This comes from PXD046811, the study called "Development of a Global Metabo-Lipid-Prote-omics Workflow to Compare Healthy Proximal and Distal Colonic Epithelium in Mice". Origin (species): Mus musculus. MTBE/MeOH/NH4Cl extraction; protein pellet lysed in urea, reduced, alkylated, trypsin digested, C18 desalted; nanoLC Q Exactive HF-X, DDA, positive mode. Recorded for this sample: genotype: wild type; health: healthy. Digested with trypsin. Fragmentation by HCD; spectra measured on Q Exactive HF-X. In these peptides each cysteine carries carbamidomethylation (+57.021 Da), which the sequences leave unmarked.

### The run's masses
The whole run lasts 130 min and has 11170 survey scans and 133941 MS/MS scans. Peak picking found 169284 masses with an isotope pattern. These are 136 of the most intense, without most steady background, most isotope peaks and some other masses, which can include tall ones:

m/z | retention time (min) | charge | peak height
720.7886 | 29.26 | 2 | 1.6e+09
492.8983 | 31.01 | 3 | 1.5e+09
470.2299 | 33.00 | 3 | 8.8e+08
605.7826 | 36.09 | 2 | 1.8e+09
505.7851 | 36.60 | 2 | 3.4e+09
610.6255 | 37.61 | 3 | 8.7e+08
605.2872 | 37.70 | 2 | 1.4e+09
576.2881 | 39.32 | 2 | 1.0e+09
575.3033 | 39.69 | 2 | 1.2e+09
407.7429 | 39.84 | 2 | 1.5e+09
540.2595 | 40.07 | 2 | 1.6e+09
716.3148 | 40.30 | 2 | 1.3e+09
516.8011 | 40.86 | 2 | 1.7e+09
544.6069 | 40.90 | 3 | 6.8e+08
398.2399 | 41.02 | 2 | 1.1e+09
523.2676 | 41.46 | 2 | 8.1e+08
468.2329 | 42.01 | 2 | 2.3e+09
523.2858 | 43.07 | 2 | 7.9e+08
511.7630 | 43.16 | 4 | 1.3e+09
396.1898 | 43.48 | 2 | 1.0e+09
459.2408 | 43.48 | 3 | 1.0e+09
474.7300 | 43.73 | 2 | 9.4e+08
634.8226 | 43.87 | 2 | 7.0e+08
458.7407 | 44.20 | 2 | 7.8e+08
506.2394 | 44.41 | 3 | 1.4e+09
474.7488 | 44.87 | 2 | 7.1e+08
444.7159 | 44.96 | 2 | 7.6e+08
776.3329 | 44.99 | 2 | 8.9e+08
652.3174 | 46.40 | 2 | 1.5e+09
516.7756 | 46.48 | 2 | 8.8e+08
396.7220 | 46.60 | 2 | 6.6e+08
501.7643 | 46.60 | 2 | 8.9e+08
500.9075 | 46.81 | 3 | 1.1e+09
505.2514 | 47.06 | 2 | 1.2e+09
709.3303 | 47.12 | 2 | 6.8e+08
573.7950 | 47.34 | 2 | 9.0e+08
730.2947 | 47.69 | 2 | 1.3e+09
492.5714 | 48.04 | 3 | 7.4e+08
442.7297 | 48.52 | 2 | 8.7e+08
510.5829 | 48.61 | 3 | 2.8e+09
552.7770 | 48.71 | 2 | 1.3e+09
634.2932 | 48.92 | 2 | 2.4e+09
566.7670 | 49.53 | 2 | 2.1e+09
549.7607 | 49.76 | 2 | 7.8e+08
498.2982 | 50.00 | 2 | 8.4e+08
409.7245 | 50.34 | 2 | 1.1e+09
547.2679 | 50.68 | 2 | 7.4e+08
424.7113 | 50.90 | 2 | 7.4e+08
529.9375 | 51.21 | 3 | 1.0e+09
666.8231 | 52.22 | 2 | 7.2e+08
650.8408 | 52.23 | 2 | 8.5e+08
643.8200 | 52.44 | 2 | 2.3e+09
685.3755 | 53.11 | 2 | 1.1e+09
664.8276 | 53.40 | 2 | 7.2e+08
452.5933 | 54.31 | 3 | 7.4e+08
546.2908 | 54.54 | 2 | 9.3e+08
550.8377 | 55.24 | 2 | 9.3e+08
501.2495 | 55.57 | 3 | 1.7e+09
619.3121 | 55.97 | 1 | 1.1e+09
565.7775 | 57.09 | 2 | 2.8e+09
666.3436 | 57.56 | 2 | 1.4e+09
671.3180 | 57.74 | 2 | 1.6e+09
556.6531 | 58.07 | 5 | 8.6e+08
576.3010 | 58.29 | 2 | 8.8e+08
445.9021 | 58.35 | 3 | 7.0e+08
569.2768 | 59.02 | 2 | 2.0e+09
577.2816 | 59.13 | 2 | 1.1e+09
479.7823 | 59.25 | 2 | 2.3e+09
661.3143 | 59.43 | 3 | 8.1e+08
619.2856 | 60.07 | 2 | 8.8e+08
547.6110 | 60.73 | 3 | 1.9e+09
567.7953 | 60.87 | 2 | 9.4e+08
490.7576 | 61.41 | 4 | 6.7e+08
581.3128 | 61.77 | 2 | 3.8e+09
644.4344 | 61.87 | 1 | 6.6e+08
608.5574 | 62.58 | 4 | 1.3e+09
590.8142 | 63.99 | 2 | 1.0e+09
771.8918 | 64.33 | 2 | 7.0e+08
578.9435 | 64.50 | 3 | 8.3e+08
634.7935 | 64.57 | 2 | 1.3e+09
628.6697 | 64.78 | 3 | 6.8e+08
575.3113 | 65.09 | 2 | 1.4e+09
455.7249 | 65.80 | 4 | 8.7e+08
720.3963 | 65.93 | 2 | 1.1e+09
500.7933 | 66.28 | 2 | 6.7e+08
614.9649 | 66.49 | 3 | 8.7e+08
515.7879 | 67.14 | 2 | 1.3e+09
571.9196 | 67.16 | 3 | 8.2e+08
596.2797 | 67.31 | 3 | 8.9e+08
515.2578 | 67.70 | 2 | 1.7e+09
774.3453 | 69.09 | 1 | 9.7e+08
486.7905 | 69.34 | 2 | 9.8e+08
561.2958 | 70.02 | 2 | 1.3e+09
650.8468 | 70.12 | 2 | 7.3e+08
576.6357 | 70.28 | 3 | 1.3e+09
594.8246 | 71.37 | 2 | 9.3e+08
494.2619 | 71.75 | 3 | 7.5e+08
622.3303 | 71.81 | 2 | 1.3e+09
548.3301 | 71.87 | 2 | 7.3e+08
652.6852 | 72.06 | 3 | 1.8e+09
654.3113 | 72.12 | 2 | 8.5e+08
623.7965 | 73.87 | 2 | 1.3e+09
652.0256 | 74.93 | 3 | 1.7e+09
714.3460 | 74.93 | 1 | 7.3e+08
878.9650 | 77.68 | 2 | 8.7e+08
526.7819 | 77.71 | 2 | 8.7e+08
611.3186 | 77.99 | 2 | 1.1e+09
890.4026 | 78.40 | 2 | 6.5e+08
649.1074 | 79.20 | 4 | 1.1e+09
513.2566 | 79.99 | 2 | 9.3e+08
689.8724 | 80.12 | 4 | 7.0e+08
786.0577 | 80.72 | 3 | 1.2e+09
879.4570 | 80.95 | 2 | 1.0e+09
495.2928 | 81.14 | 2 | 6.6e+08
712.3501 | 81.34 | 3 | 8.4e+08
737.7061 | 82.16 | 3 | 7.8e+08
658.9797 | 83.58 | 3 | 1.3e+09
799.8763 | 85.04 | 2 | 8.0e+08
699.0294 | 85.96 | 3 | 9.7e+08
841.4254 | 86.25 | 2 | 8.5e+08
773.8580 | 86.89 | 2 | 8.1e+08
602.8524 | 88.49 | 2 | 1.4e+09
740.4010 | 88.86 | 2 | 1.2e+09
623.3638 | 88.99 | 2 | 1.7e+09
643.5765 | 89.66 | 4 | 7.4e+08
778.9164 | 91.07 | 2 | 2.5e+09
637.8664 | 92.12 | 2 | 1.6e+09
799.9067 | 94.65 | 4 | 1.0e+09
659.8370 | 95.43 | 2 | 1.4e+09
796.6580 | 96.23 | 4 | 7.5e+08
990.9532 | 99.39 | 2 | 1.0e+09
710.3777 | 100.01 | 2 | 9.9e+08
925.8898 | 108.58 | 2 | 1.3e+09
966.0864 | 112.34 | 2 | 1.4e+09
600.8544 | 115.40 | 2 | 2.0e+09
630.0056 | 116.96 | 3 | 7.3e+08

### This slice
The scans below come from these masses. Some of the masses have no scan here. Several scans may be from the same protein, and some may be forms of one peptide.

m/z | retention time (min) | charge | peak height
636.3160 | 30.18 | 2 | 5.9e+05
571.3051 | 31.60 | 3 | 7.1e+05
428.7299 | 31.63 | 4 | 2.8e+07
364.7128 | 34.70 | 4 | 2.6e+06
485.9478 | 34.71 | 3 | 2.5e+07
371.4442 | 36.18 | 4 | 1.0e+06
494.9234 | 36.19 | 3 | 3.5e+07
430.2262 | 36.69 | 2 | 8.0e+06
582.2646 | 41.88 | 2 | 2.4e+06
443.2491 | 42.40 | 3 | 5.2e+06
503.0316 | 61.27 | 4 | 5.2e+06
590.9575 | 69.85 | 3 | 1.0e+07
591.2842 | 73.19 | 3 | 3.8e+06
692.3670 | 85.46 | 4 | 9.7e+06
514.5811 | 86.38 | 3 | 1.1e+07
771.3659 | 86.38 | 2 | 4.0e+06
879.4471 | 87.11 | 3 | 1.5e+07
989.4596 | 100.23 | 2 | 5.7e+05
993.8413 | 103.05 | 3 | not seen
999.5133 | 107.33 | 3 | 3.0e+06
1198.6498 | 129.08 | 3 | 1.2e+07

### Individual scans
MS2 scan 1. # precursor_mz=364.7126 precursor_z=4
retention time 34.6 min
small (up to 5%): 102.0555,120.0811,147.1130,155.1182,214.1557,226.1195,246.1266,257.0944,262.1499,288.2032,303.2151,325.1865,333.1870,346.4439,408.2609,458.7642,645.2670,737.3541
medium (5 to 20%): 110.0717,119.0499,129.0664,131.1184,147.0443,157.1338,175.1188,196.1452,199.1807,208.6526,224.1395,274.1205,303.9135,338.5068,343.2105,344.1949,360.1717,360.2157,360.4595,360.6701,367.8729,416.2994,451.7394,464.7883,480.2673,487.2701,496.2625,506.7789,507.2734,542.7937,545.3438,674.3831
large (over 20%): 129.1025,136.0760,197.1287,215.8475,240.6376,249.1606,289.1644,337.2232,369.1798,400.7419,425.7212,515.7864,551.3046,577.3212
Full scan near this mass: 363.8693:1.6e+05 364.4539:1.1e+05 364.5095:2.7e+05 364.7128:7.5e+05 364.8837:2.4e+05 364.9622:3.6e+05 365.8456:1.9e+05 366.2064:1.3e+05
Ranked matches:
  QLIAGGNKEELRK, 0.99
Annotated peaks: {"imm. E": 102.0555, "y(1)-H2O": 129.1025, "y(1)": 147.1130, "y(3)^2": 208.6526, "a(2)": 214.1557, "b(2)-H2O": 224.1395, "y(2)": 303.2151, "y(8)^3": 325.1865, "b(3)-H2O": 337.2232, "y(9)^3": 344.1949, "precursor-H2O^4": 360.2157, "precursor-NH3^4": 360.4595, "y(10)^3": 367.8729, "b(4)-H2O": 408.2609, "y(3)": 416.2994, "y(7)^2": 458.7642, "y(8)^2": 487.2701, "y(9)-H2O^2": 506.7789, "y(9)-NH3^2": 507.2734, "y(9)^2": 515.7864, "y(10)-NH3^2": 542.7937, "y(4)": 545.3438, "y(10)^2": 551.3046, "b(11)^2": 577.3212, "y(5)": 674.3831}

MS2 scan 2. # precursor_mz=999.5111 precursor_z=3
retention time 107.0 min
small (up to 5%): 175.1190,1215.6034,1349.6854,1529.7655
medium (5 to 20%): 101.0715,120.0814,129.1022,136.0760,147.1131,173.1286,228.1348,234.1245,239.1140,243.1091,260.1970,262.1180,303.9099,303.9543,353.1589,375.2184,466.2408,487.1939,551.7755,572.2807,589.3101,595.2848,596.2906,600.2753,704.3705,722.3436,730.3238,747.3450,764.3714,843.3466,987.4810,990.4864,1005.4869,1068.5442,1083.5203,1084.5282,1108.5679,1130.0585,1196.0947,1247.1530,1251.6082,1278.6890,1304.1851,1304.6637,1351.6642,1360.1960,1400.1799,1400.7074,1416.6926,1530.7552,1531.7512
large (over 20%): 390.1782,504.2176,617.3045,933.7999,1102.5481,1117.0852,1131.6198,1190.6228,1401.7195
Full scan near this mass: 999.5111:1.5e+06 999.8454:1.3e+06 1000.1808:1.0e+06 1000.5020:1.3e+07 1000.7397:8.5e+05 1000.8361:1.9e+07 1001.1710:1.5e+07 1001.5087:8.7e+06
Ranked matches:
  NFQNIFPPSATLHLSNIPPSVTMDDLK, 0.99
Annotated peaks: {"imm. Q": 101.0715, "imm. F": 120.0814, "y(1)-H2O": 129.1022, "y(1)": 147.1131, "int NI": 228.1348, "a(2)": 234.1245, "int QN": 243.1091, "y(2)": 260.1970, "b(2)": 262.1180, "y(6)-NH3^2": 353.1589, "y(3)": 375.2184, "b(3)": 390.1782, "b(4)-NH3": 487.1939, "b(4)": 504.2176, "y(10)^2": 551.7755, "a(5)": 589.3101, "b(5)-NH3": 600.2753, "b(5)": 617.3045, "y(6)": 722.3436, "b(6)-NH3": 747.3450, "b(6)": 764.3714, "y(9)-H2O": 987.4810, "y(9)": 1005.4869, "y(20)^2": 1068.5442, "y(10)-H2O": 1084.5282, "y(10)": 1102.5481, "y(21)-NH3^2": 1108.5679, "y(21)^2": 1117.0852, "y(22)^2": 1190.6228, "y(23)^2": 1247.1530, "y(24)^2": 1304.1851, "y(13)": 1416.6926, "y(14)": 1529.7655}

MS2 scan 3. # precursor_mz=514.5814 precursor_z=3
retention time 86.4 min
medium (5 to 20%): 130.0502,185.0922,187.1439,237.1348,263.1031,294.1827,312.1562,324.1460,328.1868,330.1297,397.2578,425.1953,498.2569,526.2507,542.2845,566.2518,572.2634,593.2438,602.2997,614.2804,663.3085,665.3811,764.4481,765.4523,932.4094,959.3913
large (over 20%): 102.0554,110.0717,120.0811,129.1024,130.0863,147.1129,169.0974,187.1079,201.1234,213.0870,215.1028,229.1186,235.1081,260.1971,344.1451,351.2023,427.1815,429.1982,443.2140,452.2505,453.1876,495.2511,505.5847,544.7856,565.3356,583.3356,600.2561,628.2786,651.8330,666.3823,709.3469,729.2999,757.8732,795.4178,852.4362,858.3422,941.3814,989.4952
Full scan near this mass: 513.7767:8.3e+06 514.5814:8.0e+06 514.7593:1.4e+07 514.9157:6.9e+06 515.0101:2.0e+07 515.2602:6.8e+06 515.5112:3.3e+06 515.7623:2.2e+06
Ranked matches:
  EGFHFEETLTGFK, 0.99
Annotated peaks: {"a(1)": 102.0554, "imm. H": 110.0717, "imm. F": 120.0811, "y(1)-H2O": 129.1024, "y(1)-NH3": 130.0863, "y(1)": 147.1129, "y(2)": 294.1827, "y(3)": 351.2023, "y(4)": 452.2505, "b(4)-H2O": 453.1876, "y(5)": 565.3356, "b(5)-H2O": 600.2561, "y(6)": 666.3823, "b(6)-H2O": 729.2999, "y(7)": 795.4178, "b(7)-H2O": 858.3422, "b(8)-H2O": 959.3913}
Looks chimeric with: VDIDVPDVDVHGPDWHLK, 4+, precursor 514.76. Ions: b(2) 215.1028, y(2) 260.1971, b(3) 328.1868, y(3) 397.2578, b(4) 443.2140, b(5) 542.2845, y(4) 583.3356, y(7) 852.4362, y(8) 989.4952

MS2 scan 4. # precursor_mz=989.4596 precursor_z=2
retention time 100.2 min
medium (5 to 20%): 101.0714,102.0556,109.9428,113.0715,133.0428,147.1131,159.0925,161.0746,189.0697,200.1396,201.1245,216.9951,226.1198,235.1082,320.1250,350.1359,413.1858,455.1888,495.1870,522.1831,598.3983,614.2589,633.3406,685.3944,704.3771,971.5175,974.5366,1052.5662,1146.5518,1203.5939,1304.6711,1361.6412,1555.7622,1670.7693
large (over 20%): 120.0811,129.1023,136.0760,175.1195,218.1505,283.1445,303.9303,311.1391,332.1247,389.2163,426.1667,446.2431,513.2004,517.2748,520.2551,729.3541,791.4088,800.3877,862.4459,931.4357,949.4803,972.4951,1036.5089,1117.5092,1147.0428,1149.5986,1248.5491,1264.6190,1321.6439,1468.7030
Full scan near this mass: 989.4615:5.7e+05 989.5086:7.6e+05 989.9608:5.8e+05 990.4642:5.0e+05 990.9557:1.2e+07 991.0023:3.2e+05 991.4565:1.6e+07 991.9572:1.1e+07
Ranked matches:
  NSQSSLLMWMAPDPSTGR, 0.90
Annotated peaks: {"imm. Q": 101.0714, "imm. W": 159.0925, "y(1)": 175.1195, "y(5)": 517.2748, "y(7)": 729.3541, "y(8)": 800.3877, "y(9)": 931.4357, "y(10)": 1117.5092, "y(11)": 1248.5491, "y(12)": 1361.6412}

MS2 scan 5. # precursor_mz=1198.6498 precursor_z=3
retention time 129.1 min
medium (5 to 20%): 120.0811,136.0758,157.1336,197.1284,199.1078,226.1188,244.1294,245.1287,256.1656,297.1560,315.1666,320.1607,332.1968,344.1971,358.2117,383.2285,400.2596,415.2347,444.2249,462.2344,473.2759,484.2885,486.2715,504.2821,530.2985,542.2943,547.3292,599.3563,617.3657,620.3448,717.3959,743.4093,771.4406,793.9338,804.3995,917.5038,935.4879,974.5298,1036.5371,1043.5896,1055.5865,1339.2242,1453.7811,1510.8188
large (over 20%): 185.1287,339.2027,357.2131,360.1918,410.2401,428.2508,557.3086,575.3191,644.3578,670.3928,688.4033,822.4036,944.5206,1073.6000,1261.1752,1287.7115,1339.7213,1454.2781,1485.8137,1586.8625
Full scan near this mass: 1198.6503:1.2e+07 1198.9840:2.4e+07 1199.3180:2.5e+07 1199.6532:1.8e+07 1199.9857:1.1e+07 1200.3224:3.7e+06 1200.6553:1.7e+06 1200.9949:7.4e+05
Ranked matches:
  LAATAFITQGVPVYLFSDITPTPFVPYTVSHLK, 0.90
Annotated peaks: {"imm. F": 120.0811, "imm. Y": 136.0758, "a(2)": 157.1336, "b(2)": 185.1287, "int VP": 197.1284, "int TP": 199.1078, "int AAT-H2O": 226.1188, "int AAT": 244.1294, "int PF": 245.1287, "b(3)": 256.1656, "int AATA": 315.1666, "int TAF": 320.1607, "int AFI": 332.1968, "b(4)-H2O": 339.2027, "int PFV": 344.1971, "b(4)": 357.2131, "int PVY": 360.1918, "b(5)-H2O": 410.2401, "y(7)-H2O^2": 415.2347, "b(5)": 428.2508, "int PVYL": 473.2759, "y(4)": 484.2885, "int PTPFV": 542.2943, "b(6)-H2O": 557.3086, "b(6)": 575.3191, "int PVYLF": 620.3448, "y(11)^2": 644.3578, "b(7)-H2O": 670.3928, "b(7)": 688.4033, "y(13)^2": 743.4093, "b(8)-H2O": 771.4406, "y(14)^2": 793.9338, "b(9)": 917.5038, "y(8)": 944.5206, "b(10)": 974.5298, "y(9)": 1043.5896, "b(11)-H2O": 1055.5865, "b(11)": 1073.6000, "y(22)^2": 1261.1752, "y(11)": 1287.7115, "y(24)^2": 1339.2242, "y(24)^2 M+1": 1339.7213, "y(26)^2": 1453.7811, "y(26)^2 M+1": 1454.2781, "y(13)": 1485.8137, "y(14)": 1586.8625}

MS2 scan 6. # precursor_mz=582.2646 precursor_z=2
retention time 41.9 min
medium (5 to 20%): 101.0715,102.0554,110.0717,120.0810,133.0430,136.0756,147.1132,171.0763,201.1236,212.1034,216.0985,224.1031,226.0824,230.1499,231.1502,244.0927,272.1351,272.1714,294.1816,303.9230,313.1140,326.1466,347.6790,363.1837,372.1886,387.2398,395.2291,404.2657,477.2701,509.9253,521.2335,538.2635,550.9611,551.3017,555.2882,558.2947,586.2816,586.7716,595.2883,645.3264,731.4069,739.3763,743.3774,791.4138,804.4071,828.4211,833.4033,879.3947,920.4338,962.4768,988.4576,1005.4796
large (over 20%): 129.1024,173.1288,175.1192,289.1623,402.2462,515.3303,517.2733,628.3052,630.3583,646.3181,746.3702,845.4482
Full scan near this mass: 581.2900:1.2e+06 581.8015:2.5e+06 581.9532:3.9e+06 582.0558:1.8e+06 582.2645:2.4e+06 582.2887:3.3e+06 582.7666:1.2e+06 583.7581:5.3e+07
Ranked matches:
  ENSSTSYTFK, 0.99
Annotated peaks: {"a(1)": 102.0554, "imm. F": 120.0810, "y(1)-H2O": 129.1024, "imm. Y": 136.0756, "y(1)": 147.1132, "a(2)": 216.0985, "b(2)-H2O": 226.0824, "b(2)": 244.0927, "y(2)": 294.1816, "b(3)-H2O": 313.1140, "y(3)": 395.2291, "y(4)": 558.2947, "y(5)-NH3": 628.3052, "y(5)": 645.3264, "y(6)": 746.3702, "y(7)": 833.4033, "y(8)": 920.4338}
Looks chimeric with: KTPNNPSCNTDLINR, 3+, precursor 581.96. Ions: y(1) 175.1192, b(2) 230.1499, y(2) 289.1623, y(3) 402.2462, y(4) 515.3303, b(5) 555.2882, y(5) 630.3583, y(6) 731.4069, b(7) 739.3763, y(7) 845.4482, y(8) 1005.4796

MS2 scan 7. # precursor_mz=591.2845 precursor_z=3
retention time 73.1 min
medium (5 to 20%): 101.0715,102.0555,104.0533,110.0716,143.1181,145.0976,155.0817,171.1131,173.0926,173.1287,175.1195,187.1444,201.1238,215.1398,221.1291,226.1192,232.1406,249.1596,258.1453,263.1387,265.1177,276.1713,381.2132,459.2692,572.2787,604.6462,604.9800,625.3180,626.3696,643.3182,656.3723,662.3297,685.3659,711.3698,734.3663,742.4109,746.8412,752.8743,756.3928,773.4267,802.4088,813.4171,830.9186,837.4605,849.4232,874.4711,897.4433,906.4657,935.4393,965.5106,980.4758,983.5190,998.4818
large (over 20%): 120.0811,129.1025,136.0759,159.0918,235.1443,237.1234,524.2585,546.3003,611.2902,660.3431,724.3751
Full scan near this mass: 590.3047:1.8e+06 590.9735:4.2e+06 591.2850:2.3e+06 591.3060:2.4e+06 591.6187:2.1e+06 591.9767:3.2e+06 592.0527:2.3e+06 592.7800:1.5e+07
Ranked matches:
  VYWDN[Deamidated]GAQIISPHDR, 0.95
Annotated peaks: {"imm. Q": 101.0715, "imm. H": 110.0716, "imm. Y": 136.0759, "imm. W": 159.0918, "y(1)": 175.1195, "a(2)": 235.1443, "b(2)": 263.1387, "y(4)": 524.2585, "y(5)": 611.2902, "y(6)": 724.3751, "y(13)-NH3^2": 746.8412, "y(7)": 837.4605, "y(8)": 965.5106}

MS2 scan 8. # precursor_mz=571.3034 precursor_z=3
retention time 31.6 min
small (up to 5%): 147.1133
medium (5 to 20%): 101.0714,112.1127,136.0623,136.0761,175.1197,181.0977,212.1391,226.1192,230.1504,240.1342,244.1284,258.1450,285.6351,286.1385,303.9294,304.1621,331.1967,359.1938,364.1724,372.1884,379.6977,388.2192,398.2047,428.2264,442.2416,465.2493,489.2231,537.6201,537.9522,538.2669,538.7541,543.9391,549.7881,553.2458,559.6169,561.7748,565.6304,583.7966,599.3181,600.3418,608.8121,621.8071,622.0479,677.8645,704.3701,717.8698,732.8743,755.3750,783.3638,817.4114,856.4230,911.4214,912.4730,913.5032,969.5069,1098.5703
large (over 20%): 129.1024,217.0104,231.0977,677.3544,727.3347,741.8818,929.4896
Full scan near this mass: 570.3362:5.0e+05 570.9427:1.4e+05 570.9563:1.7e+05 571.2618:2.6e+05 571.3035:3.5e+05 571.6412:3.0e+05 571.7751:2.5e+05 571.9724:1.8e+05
Ranked matches:
  TKEGVVEITGKHEER, 0.99
Annotated peaks: {"y(1)": 175.1197, "b(2)-H2O": 212.1391, "b(2)": 230.1504, "b(5)^2": 258.1450, "y(4)^2": 285.6351, "int EGV": 286.1385, "y(2)": 304.1621, "a(3)": 331.1967, "b(3)": 359.1938, "b(4)-H2O": 398.2047, "y(14)^3": 537.6201, "y(14)^3 M+1": 537.9522, "y(9)^2": 549.7881, "y(4)-NH3": 553.2458, "precursor-NH3^3": 565.6304, "y(10)^2": 599.3181, "y(12)^2": 677.3544, "y(13)-H2O^2": 732.8743, "y(13)^2": 741.8818, "y(6)": 755.3750, "y(7)": 856.4230, "y(8)": 969.5069, "y(9)": 1098.5703}

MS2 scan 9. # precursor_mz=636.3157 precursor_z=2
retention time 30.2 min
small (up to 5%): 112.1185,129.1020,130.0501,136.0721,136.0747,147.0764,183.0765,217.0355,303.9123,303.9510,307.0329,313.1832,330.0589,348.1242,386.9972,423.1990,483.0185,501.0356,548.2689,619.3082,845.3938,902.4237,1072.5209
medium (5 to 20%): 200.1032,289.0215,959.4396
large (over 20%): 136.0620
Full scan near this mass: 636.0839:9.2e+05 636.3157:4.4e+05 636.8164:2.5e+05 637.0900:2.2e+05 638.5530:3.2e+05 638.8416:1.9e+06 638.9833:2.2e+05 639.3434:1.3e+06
Ranked matches:
  AQIGGPEAGKSEQ, 0.99
Annotated peaks: {"y(1)-NH3": 130.0501, "y(1)": 147.0764, "b(2)-NH3": 183.0765, "b(2)": 200.1032, "b(3)": 313.1832, "y(8)^2": 423.1990, "y(5)": 548.2689, "y(6)": 619.3082, "y(8)": 845.3938, "y(9)": 902.4237, "y(10)": 959.4396, "y(11)": 1072.5209}

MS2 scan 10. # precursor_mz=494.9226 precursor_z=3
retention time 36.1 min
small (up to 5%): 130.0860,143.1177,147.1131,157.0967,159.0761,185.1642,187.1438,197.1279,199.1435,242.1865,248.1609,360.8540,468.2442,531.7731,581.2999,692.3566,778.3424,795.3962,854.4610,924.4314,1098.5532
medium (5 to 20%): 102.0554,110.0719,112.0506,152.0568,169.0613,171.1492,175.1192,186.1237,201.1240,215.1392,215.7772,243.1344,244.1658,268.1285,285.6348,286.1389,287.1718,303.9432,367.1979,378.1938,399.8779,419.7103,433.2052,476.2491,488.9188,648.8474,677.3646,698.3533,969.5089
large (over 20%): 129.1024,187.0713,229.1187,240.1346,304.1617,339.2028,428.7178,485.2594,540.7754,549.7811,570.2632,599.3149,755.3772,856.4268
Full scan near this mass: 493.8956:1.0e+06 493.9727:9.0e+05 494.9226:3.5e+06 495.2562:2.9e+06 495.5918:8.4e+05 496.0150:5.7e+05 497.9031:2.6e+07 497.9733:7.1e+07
Against scan 8, this peptide measures about 229.14 Da lighter. The peaks in common include that scan's y(4)^2, y(6), y(7), y(8), y(9), y(9)^2, y(10)^2 and y(12)^2.
Ranked matches:
  EGVVEITGKHEER, 0.99
Annotated peaks: {"a(1)": 102.0554, "imm. H": 110.0719, "int GV-CO": 129.1024, "int GV": 157.0967, "a(2)": 159.0761, "b(2)-H2O": 169.0613, "int VV-CO": 171.1492, "y(1)": 175.1192, "int GK": 186.1237, "b(2)": 187.0713, "int IT-CO": 187.1438, "int IT-H2O": 197.1279, "int VV": 199.1435, "int VE-CO": 201.1240, "int IT": 215.1392, "int VE": 229.1187, "int EI": 243.1344, "b(3)-H2O": 268.1285, "y(4)^2": 285.6348, "b(3)": 286.1389, "int TGK": 287.1718, "y(2)": 304.1617, "b(4)-H2O": 367.1979, "y(6)^2": 378.1938, "y(10)^3": 399.8779, "y(7)-H2O^2": 419.7103, "y(7)^2": 428.7178, "y(3)": 433.2052, "y(8)-H2O^2": 476.2491, "y(8)^2": 485.2594, "precursor-H2O^3": 488.9188, "y(9)-H2O^2": 540.7754, "y(9)^2": 549.7811, "y(4)": 570.2632, "b(11)-H2O^2": 581.2999, "y(10)^2": 599.3149, "y(11)^2": 648.8474, "y(12)^2": 677.3646, "y(5)": 698.3533, "y(6)": 755.3772, "y(7)": 856.4268, "y(8)": 969.5089, "y(9)": 1098.5532}

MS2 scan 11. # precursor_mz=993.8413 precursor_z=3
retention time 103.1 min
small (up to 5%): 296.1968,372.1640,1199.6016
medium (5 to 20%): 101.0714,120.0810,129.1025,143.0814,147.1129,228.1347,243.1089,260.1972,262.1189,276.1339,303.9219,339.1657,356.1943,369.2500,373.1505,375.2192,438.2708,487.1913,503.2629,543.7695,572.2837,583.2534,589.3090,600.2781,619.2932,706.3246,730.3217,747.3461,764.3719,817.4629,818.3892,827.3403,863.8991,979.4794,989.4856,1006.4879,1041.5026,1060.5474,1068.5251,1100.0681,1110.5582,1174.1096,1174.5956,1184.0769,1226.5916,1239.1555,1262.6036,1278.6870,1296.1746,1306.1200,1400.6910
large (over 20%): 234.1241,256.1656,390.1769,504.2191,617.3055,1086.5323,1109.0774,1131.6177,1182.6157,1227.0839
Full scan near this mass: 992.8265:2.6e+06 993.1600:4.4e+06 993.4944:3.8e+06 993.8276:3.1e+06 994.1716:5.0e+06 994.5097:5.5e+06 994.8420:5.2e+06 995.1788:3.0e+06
Ranked matches: unassigned

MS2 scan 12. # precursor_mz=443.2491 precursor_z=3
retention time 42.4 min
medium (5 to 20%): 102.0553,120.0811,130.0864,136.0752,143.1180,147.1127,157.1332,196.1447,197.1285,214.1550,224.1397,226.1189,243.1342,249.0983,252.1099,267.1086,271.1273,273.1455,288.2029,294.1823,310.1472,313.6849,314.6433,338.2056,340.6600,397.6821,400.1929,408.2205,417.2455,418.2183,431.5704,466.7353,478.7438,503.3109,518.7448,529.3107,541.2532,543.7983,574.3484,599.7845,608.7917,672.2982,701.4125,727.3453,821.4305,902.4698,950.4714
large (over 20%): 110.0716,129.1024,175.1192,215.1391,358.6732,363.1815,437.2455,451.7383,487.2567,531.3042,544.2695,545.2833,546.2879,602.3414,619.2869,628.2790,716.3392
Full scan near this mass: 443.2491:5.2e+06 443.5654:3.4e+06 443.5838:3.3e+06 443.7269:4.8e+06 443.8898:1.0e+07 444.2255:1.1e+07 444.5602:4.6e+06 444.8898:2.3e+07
Against scan 1, this peptide measures about 128.10 Da lighter. Moved by the same mass, divided by the ion's charge: that scan's y(2) to 175.1192 (y(1) here), y(3) to 288.2029 (y(2) here), y(4) to 417.2455 (y(3) here), y(5) to 546.2879 (y(4) here), y(9)^2 to 451.7383 (y(8)^2 here).
Ranked matches:
  QLIAGGNKEELR, 0.99
Annotated peaks: {"imm. E": 102.0553, "y(1)": 175.1192, "a(2)": 214.1550, "b(2)-H2O": 224.1397, "y(2)": 288.2029, "b(3)-NH3": 338.2056, "y(3)": 417.2455, "precursor-H2O^3": 437.2455, "y(8)^2": 451.7383, "y(9)-NH3^2": 478.7438, "y(9)^2": 487.2567, "y(10)^2": 543.7983, "y(4)": 546.2879, "y(8)": 902.4698}

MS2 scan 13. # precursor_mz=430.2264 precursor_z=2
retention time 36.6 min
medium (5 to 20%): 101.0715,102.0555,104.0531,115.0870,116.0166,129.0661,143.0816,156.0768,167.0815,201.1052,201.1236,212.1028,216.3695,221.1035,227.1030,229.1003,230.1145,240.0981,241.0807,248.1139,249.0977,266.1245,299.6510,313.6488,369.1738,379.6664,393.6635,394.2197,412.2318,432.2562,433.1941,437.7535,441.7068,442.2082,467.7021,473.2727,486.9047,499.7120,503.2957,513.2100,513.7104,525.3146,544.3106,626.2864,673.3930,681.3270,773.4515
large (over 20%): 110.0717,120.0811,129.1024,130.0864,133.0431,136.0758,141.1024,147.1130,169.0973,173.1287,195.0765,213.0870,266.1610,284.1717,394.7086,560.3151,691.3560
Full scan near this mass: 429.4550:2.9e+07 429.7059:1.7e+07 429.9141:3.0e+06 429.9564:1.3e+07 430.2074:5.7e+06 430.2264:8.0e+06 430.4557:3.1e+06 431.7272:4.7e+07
Ranked matches:
  APMGAGISR, 0.99
Annotated peaks: {"imm. M": 104.0531, "a(2)": 141.1024, "b(2)": 169.0973, "y(8)^2": 394.7086, "y(4)": 432.2562, "y(5)": 503.2957, "y(6)": 560.3151, "y(7)": 691.3560}

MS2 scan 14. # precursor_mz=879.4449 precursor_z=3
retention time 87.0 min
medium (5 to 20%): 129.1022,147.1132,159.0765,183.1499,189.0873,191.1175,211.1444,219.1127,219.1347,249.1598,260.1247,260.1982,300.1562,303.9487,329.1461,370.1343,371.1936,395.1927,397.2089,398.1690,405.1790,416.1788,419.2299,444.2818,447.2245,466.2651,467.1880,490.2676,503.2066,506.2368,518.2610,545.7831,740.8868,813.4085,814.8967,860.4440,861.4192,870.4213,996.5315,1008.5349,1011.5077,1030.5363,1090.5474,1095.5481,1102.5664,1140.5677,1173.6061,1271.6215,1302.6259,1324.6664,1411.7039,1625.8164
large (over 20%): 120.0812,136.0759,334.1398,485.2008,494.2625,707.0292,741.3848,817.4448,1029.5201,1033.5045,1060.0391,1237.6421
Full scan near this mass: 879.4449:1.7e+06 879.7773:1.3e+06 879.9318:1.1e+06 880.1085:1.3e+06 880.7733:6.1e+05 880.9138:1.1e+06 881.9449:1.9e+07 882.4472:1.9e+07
Ranked matches:
  AFDLAPPEAVPQQKDPDPEFPTVK, 0.90
Annotated peaks: {"imm. F": 120.0812, "y(1)-H2O": 129.1022, "y(1)": 147.1132, "a(2)": 191.1175, "b(2)": 219.1127, "int DLA": 300.1562, "b(3)": 334.1398, "int APPE": 395.1927, "int DLAP": 397.2089, "a(4)": 419.2299, "y(4)": 444.2818, "b(4)": 447.2245, "a(5)": 490.2676, "int PPEAV": 494.2625, "b(5)": 518.2610, "y(14)^2": 813.4085, "y(7)": 817.4448, "b(10)": 1011.5077, "y(9)": 1029.5201, "y(19)^2": 1060.0391, "b(11)-H2O": 1090.5474, "y(20)^2": 1095.5481, "y(14)": 1625.8164}

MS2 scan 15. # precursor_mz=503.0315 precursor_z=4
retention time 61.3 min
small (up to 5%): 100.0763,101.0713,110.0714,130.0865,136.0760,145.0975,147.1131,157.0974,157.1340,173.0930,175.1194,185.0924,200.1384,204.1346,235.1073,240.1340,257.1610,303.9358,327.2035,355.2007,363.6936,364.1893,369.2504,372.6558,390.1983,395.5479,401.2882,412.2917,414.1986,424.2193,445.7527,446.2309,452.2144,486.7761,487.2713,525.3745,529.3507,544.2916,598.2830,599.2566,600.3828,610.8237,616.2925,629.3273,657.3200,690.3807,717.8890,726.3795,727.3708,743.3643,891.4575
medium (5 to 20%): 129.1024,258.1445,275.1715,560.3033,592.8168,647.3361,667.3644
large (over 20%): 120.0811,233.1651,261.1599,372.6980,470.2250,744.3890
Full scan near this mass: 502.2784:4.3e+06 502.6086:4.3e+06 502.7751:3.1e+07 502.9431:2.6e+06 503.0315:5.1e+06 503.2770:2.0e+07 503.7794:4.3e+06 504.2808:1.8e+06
Ranked matches:
  AKIVLANDPDADRLAVAEK, 0.90
Annotated peaks: {"y(1)-H2O": 129.1024, "y(1)-NH3": 130.0865, "y(1)": 147.1131, "b(2)": 200.1384, "y(2)-H2O": 258.1445, "y(11)^3": 395.5479, "b(4)": 412.2917, "y(9)^2": 486.7761, "b(5)": 525.3745, "y(10)^2": 544.2916, "y(11)^2": 592.8168}

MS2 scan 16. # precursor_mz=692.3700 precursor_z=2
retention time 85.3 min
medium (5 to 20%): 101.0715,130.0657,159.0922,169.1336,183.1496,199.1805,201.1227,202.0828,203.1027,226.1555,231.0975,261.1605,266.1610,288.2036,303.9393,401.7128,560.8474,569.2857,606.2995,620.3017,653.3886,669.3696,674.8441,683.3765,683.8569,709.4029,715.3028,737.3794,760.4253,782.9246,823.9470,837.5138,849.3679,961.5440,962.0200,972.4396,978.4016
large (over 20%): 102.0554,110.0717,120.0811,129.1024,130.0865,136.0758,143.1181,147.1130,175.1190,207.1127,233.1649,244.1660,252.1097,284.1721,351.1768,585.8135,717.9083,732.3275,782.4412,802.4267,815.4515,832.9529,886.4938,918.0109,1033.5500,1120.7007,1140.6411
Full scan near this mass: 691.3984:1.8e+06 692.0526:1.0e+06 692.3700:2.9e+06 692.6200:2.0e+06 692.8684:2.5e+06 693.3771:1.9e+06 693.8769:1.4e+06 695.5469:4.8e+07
Ranked matches:
  VNHFAPEELTVK, 0.75
  another sequence or form, 0.25
Annotated peaks: {"imm. E": 102.0554, "imm. H": 110.0717, "imm. F": 120.0811, "y(1)-H2O": 129.1024, "y(1)-NH3": 130.0865, "y(1)": 147.1130, "b(3)": 351.1768, "b(5)": 569.2857, "y(10)^2": 585.8135, "precursor-NH3^2": 683.8569, "y(7)": 815.4515, "y(8)": 886.4938, "y(9)": 1033.5500}

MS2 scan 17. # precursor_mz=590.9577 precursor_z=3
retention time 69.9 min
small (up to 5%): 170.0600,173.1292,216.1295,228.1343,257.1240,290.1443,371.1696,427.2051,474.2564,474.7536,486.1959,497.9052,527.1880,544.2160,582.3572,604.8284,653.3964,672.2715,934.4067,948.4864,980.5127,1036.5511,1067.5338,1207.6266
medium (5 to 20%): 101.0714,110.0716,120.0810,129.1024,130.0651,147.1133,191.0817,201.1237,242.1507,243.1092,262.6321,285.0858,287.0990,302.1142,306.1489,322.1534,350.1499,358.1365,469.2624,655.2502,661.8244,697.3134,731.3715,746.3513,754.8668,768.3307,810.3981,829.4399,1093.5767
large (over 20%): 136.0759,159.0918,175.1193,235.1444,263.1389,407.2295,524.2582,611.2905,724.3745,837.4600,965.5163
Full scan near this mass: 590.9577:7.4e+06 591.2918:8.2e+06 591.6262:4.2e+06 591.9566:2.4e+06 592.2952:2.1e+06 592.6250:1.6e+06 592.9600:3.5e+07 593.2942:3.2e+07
Compared with scan 7, the neutral mass is about 0.98 Da lighter. Recurring here: that scan's b(2), y(1), y(4), y(5), y(6), y(7) and y(8).
Ranked matches:
  VYWDNGAQIISPHDR, 0.99
Annotated peaks: {"imm. Q": 101.0714, "imm. H": 110.0716, "imm. Y": 136.0759, "imm. W": 159.0918, "int IS-CO": 173.1292, "y(1)": 175.1193, "int IS": 201.1237, "a(2)": 235.1444, "int QI": 242.1507, "int NGA": 243.1092, "int GAQ": 257.1240, "y(4)^2": 262.6321, "b(2)": 263.1389, "int DNG": 287.0990, "y(2)": 290.1443, "int WD": 302.1142, "y(5)^2": 306.1489, "int SPH": 322.1534, "int YW": 350.1499, "int DNGA": 358.1365, "int NGAQ": 371.1696, "y(3)": 427.2051, "y(8)-H2O^2": 474.2564, "y(8)-NH3^2": 474.7536, "y(4)": 524.2582, "y(5)": 611.2905, "y(12)^2": 661.8244, "y(6)": 724.3745, "y(13)-NH3^2": 746.3513, "y(13)^2": 754.8668, "y(7)": 837.4600, "b(8)": 934.4067, "y(8)-NH3": 948.4864, "y(8)": 965.5163, "y(9)": 1036.5511, "y(10)": 1093.5767, "y(11)": 1207.6266}

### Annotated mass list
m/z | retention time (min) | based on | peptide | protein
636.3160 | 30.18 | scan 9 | AQIGGPEAGKSEQ | Hspb1
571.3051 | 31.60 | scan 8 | TKEGVVEITGKHEER | Hspb1
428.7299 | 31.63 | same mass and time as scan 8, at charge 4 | TKEGVVEITGKHEER | Hspb1
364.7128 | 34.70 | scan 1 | QLIAGGNKEELRK | Pgm2
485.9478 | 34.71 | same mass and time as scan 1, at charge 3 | QLIAGGNKEELRK | Pgm2
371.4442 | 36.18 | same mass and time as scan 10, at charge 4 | EGVVEITGKHEER | Hspb1
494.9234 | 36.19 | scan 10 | EGVVEITGKHEER | Hspb1
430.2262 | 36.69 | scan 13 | APMGAGISR | Pgm2
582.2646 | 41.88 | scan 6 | ENSSTSYTFK | Ranbp2
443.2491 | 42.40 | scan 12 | QLIAGGNKEELR | Pgm2
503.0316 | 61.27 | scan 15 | AKIVLANDPDADRLAVAEK | Pgm2
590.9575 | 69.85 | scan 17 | VYWDNGAQIISPHDR | Pgm2
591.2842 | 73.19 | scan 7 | VYWDN[Deamidated]GAQIISPHDR | Pgm2
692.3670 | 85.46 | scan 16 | VNHFAPEELTVK (uncertain) | Hspb1, if the peptide is right
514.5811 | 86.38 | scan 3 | EGFHFEETLTGFK | Pgm2
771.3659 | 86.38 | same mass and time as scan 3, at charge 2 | EGFHFEETLTGFK | Pgm2
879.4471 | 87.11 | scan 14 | AFDLAPPEAVPQQKDPDPEFPTVK | Pgm2
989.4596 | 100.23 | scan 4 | NSQSSLLMWMAPDPSTGR | Duox2
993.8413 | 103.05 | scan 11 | unassigned | -
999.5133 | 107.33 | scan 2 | NFQNIFPPSATLHLSNIPPSVTMDDLK | Ptbp3
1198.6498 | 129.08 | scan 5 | LAATAFITQGVPVYLFSDITPTPFVPYTVSHLK | Pgm2

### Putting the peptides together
- Scans 1, 3, 5, 7, 12, 13, 14, 15 and 17: 8 peptides of Phosphopentomutase (Pgm2, Q7TSV4). These scans cover residues 45-57, 72-80, 131-163, 184-198, 277-300, 323-341 and 399-411 of its 620 residues.
- Scans 8, 9 and 10: 3 peptides of Heat shock protein beta-1 (Hspb1, P14602). These scans cover residues 117-131 and 193-205 of its 209 residues. Scan 16 may belong here too.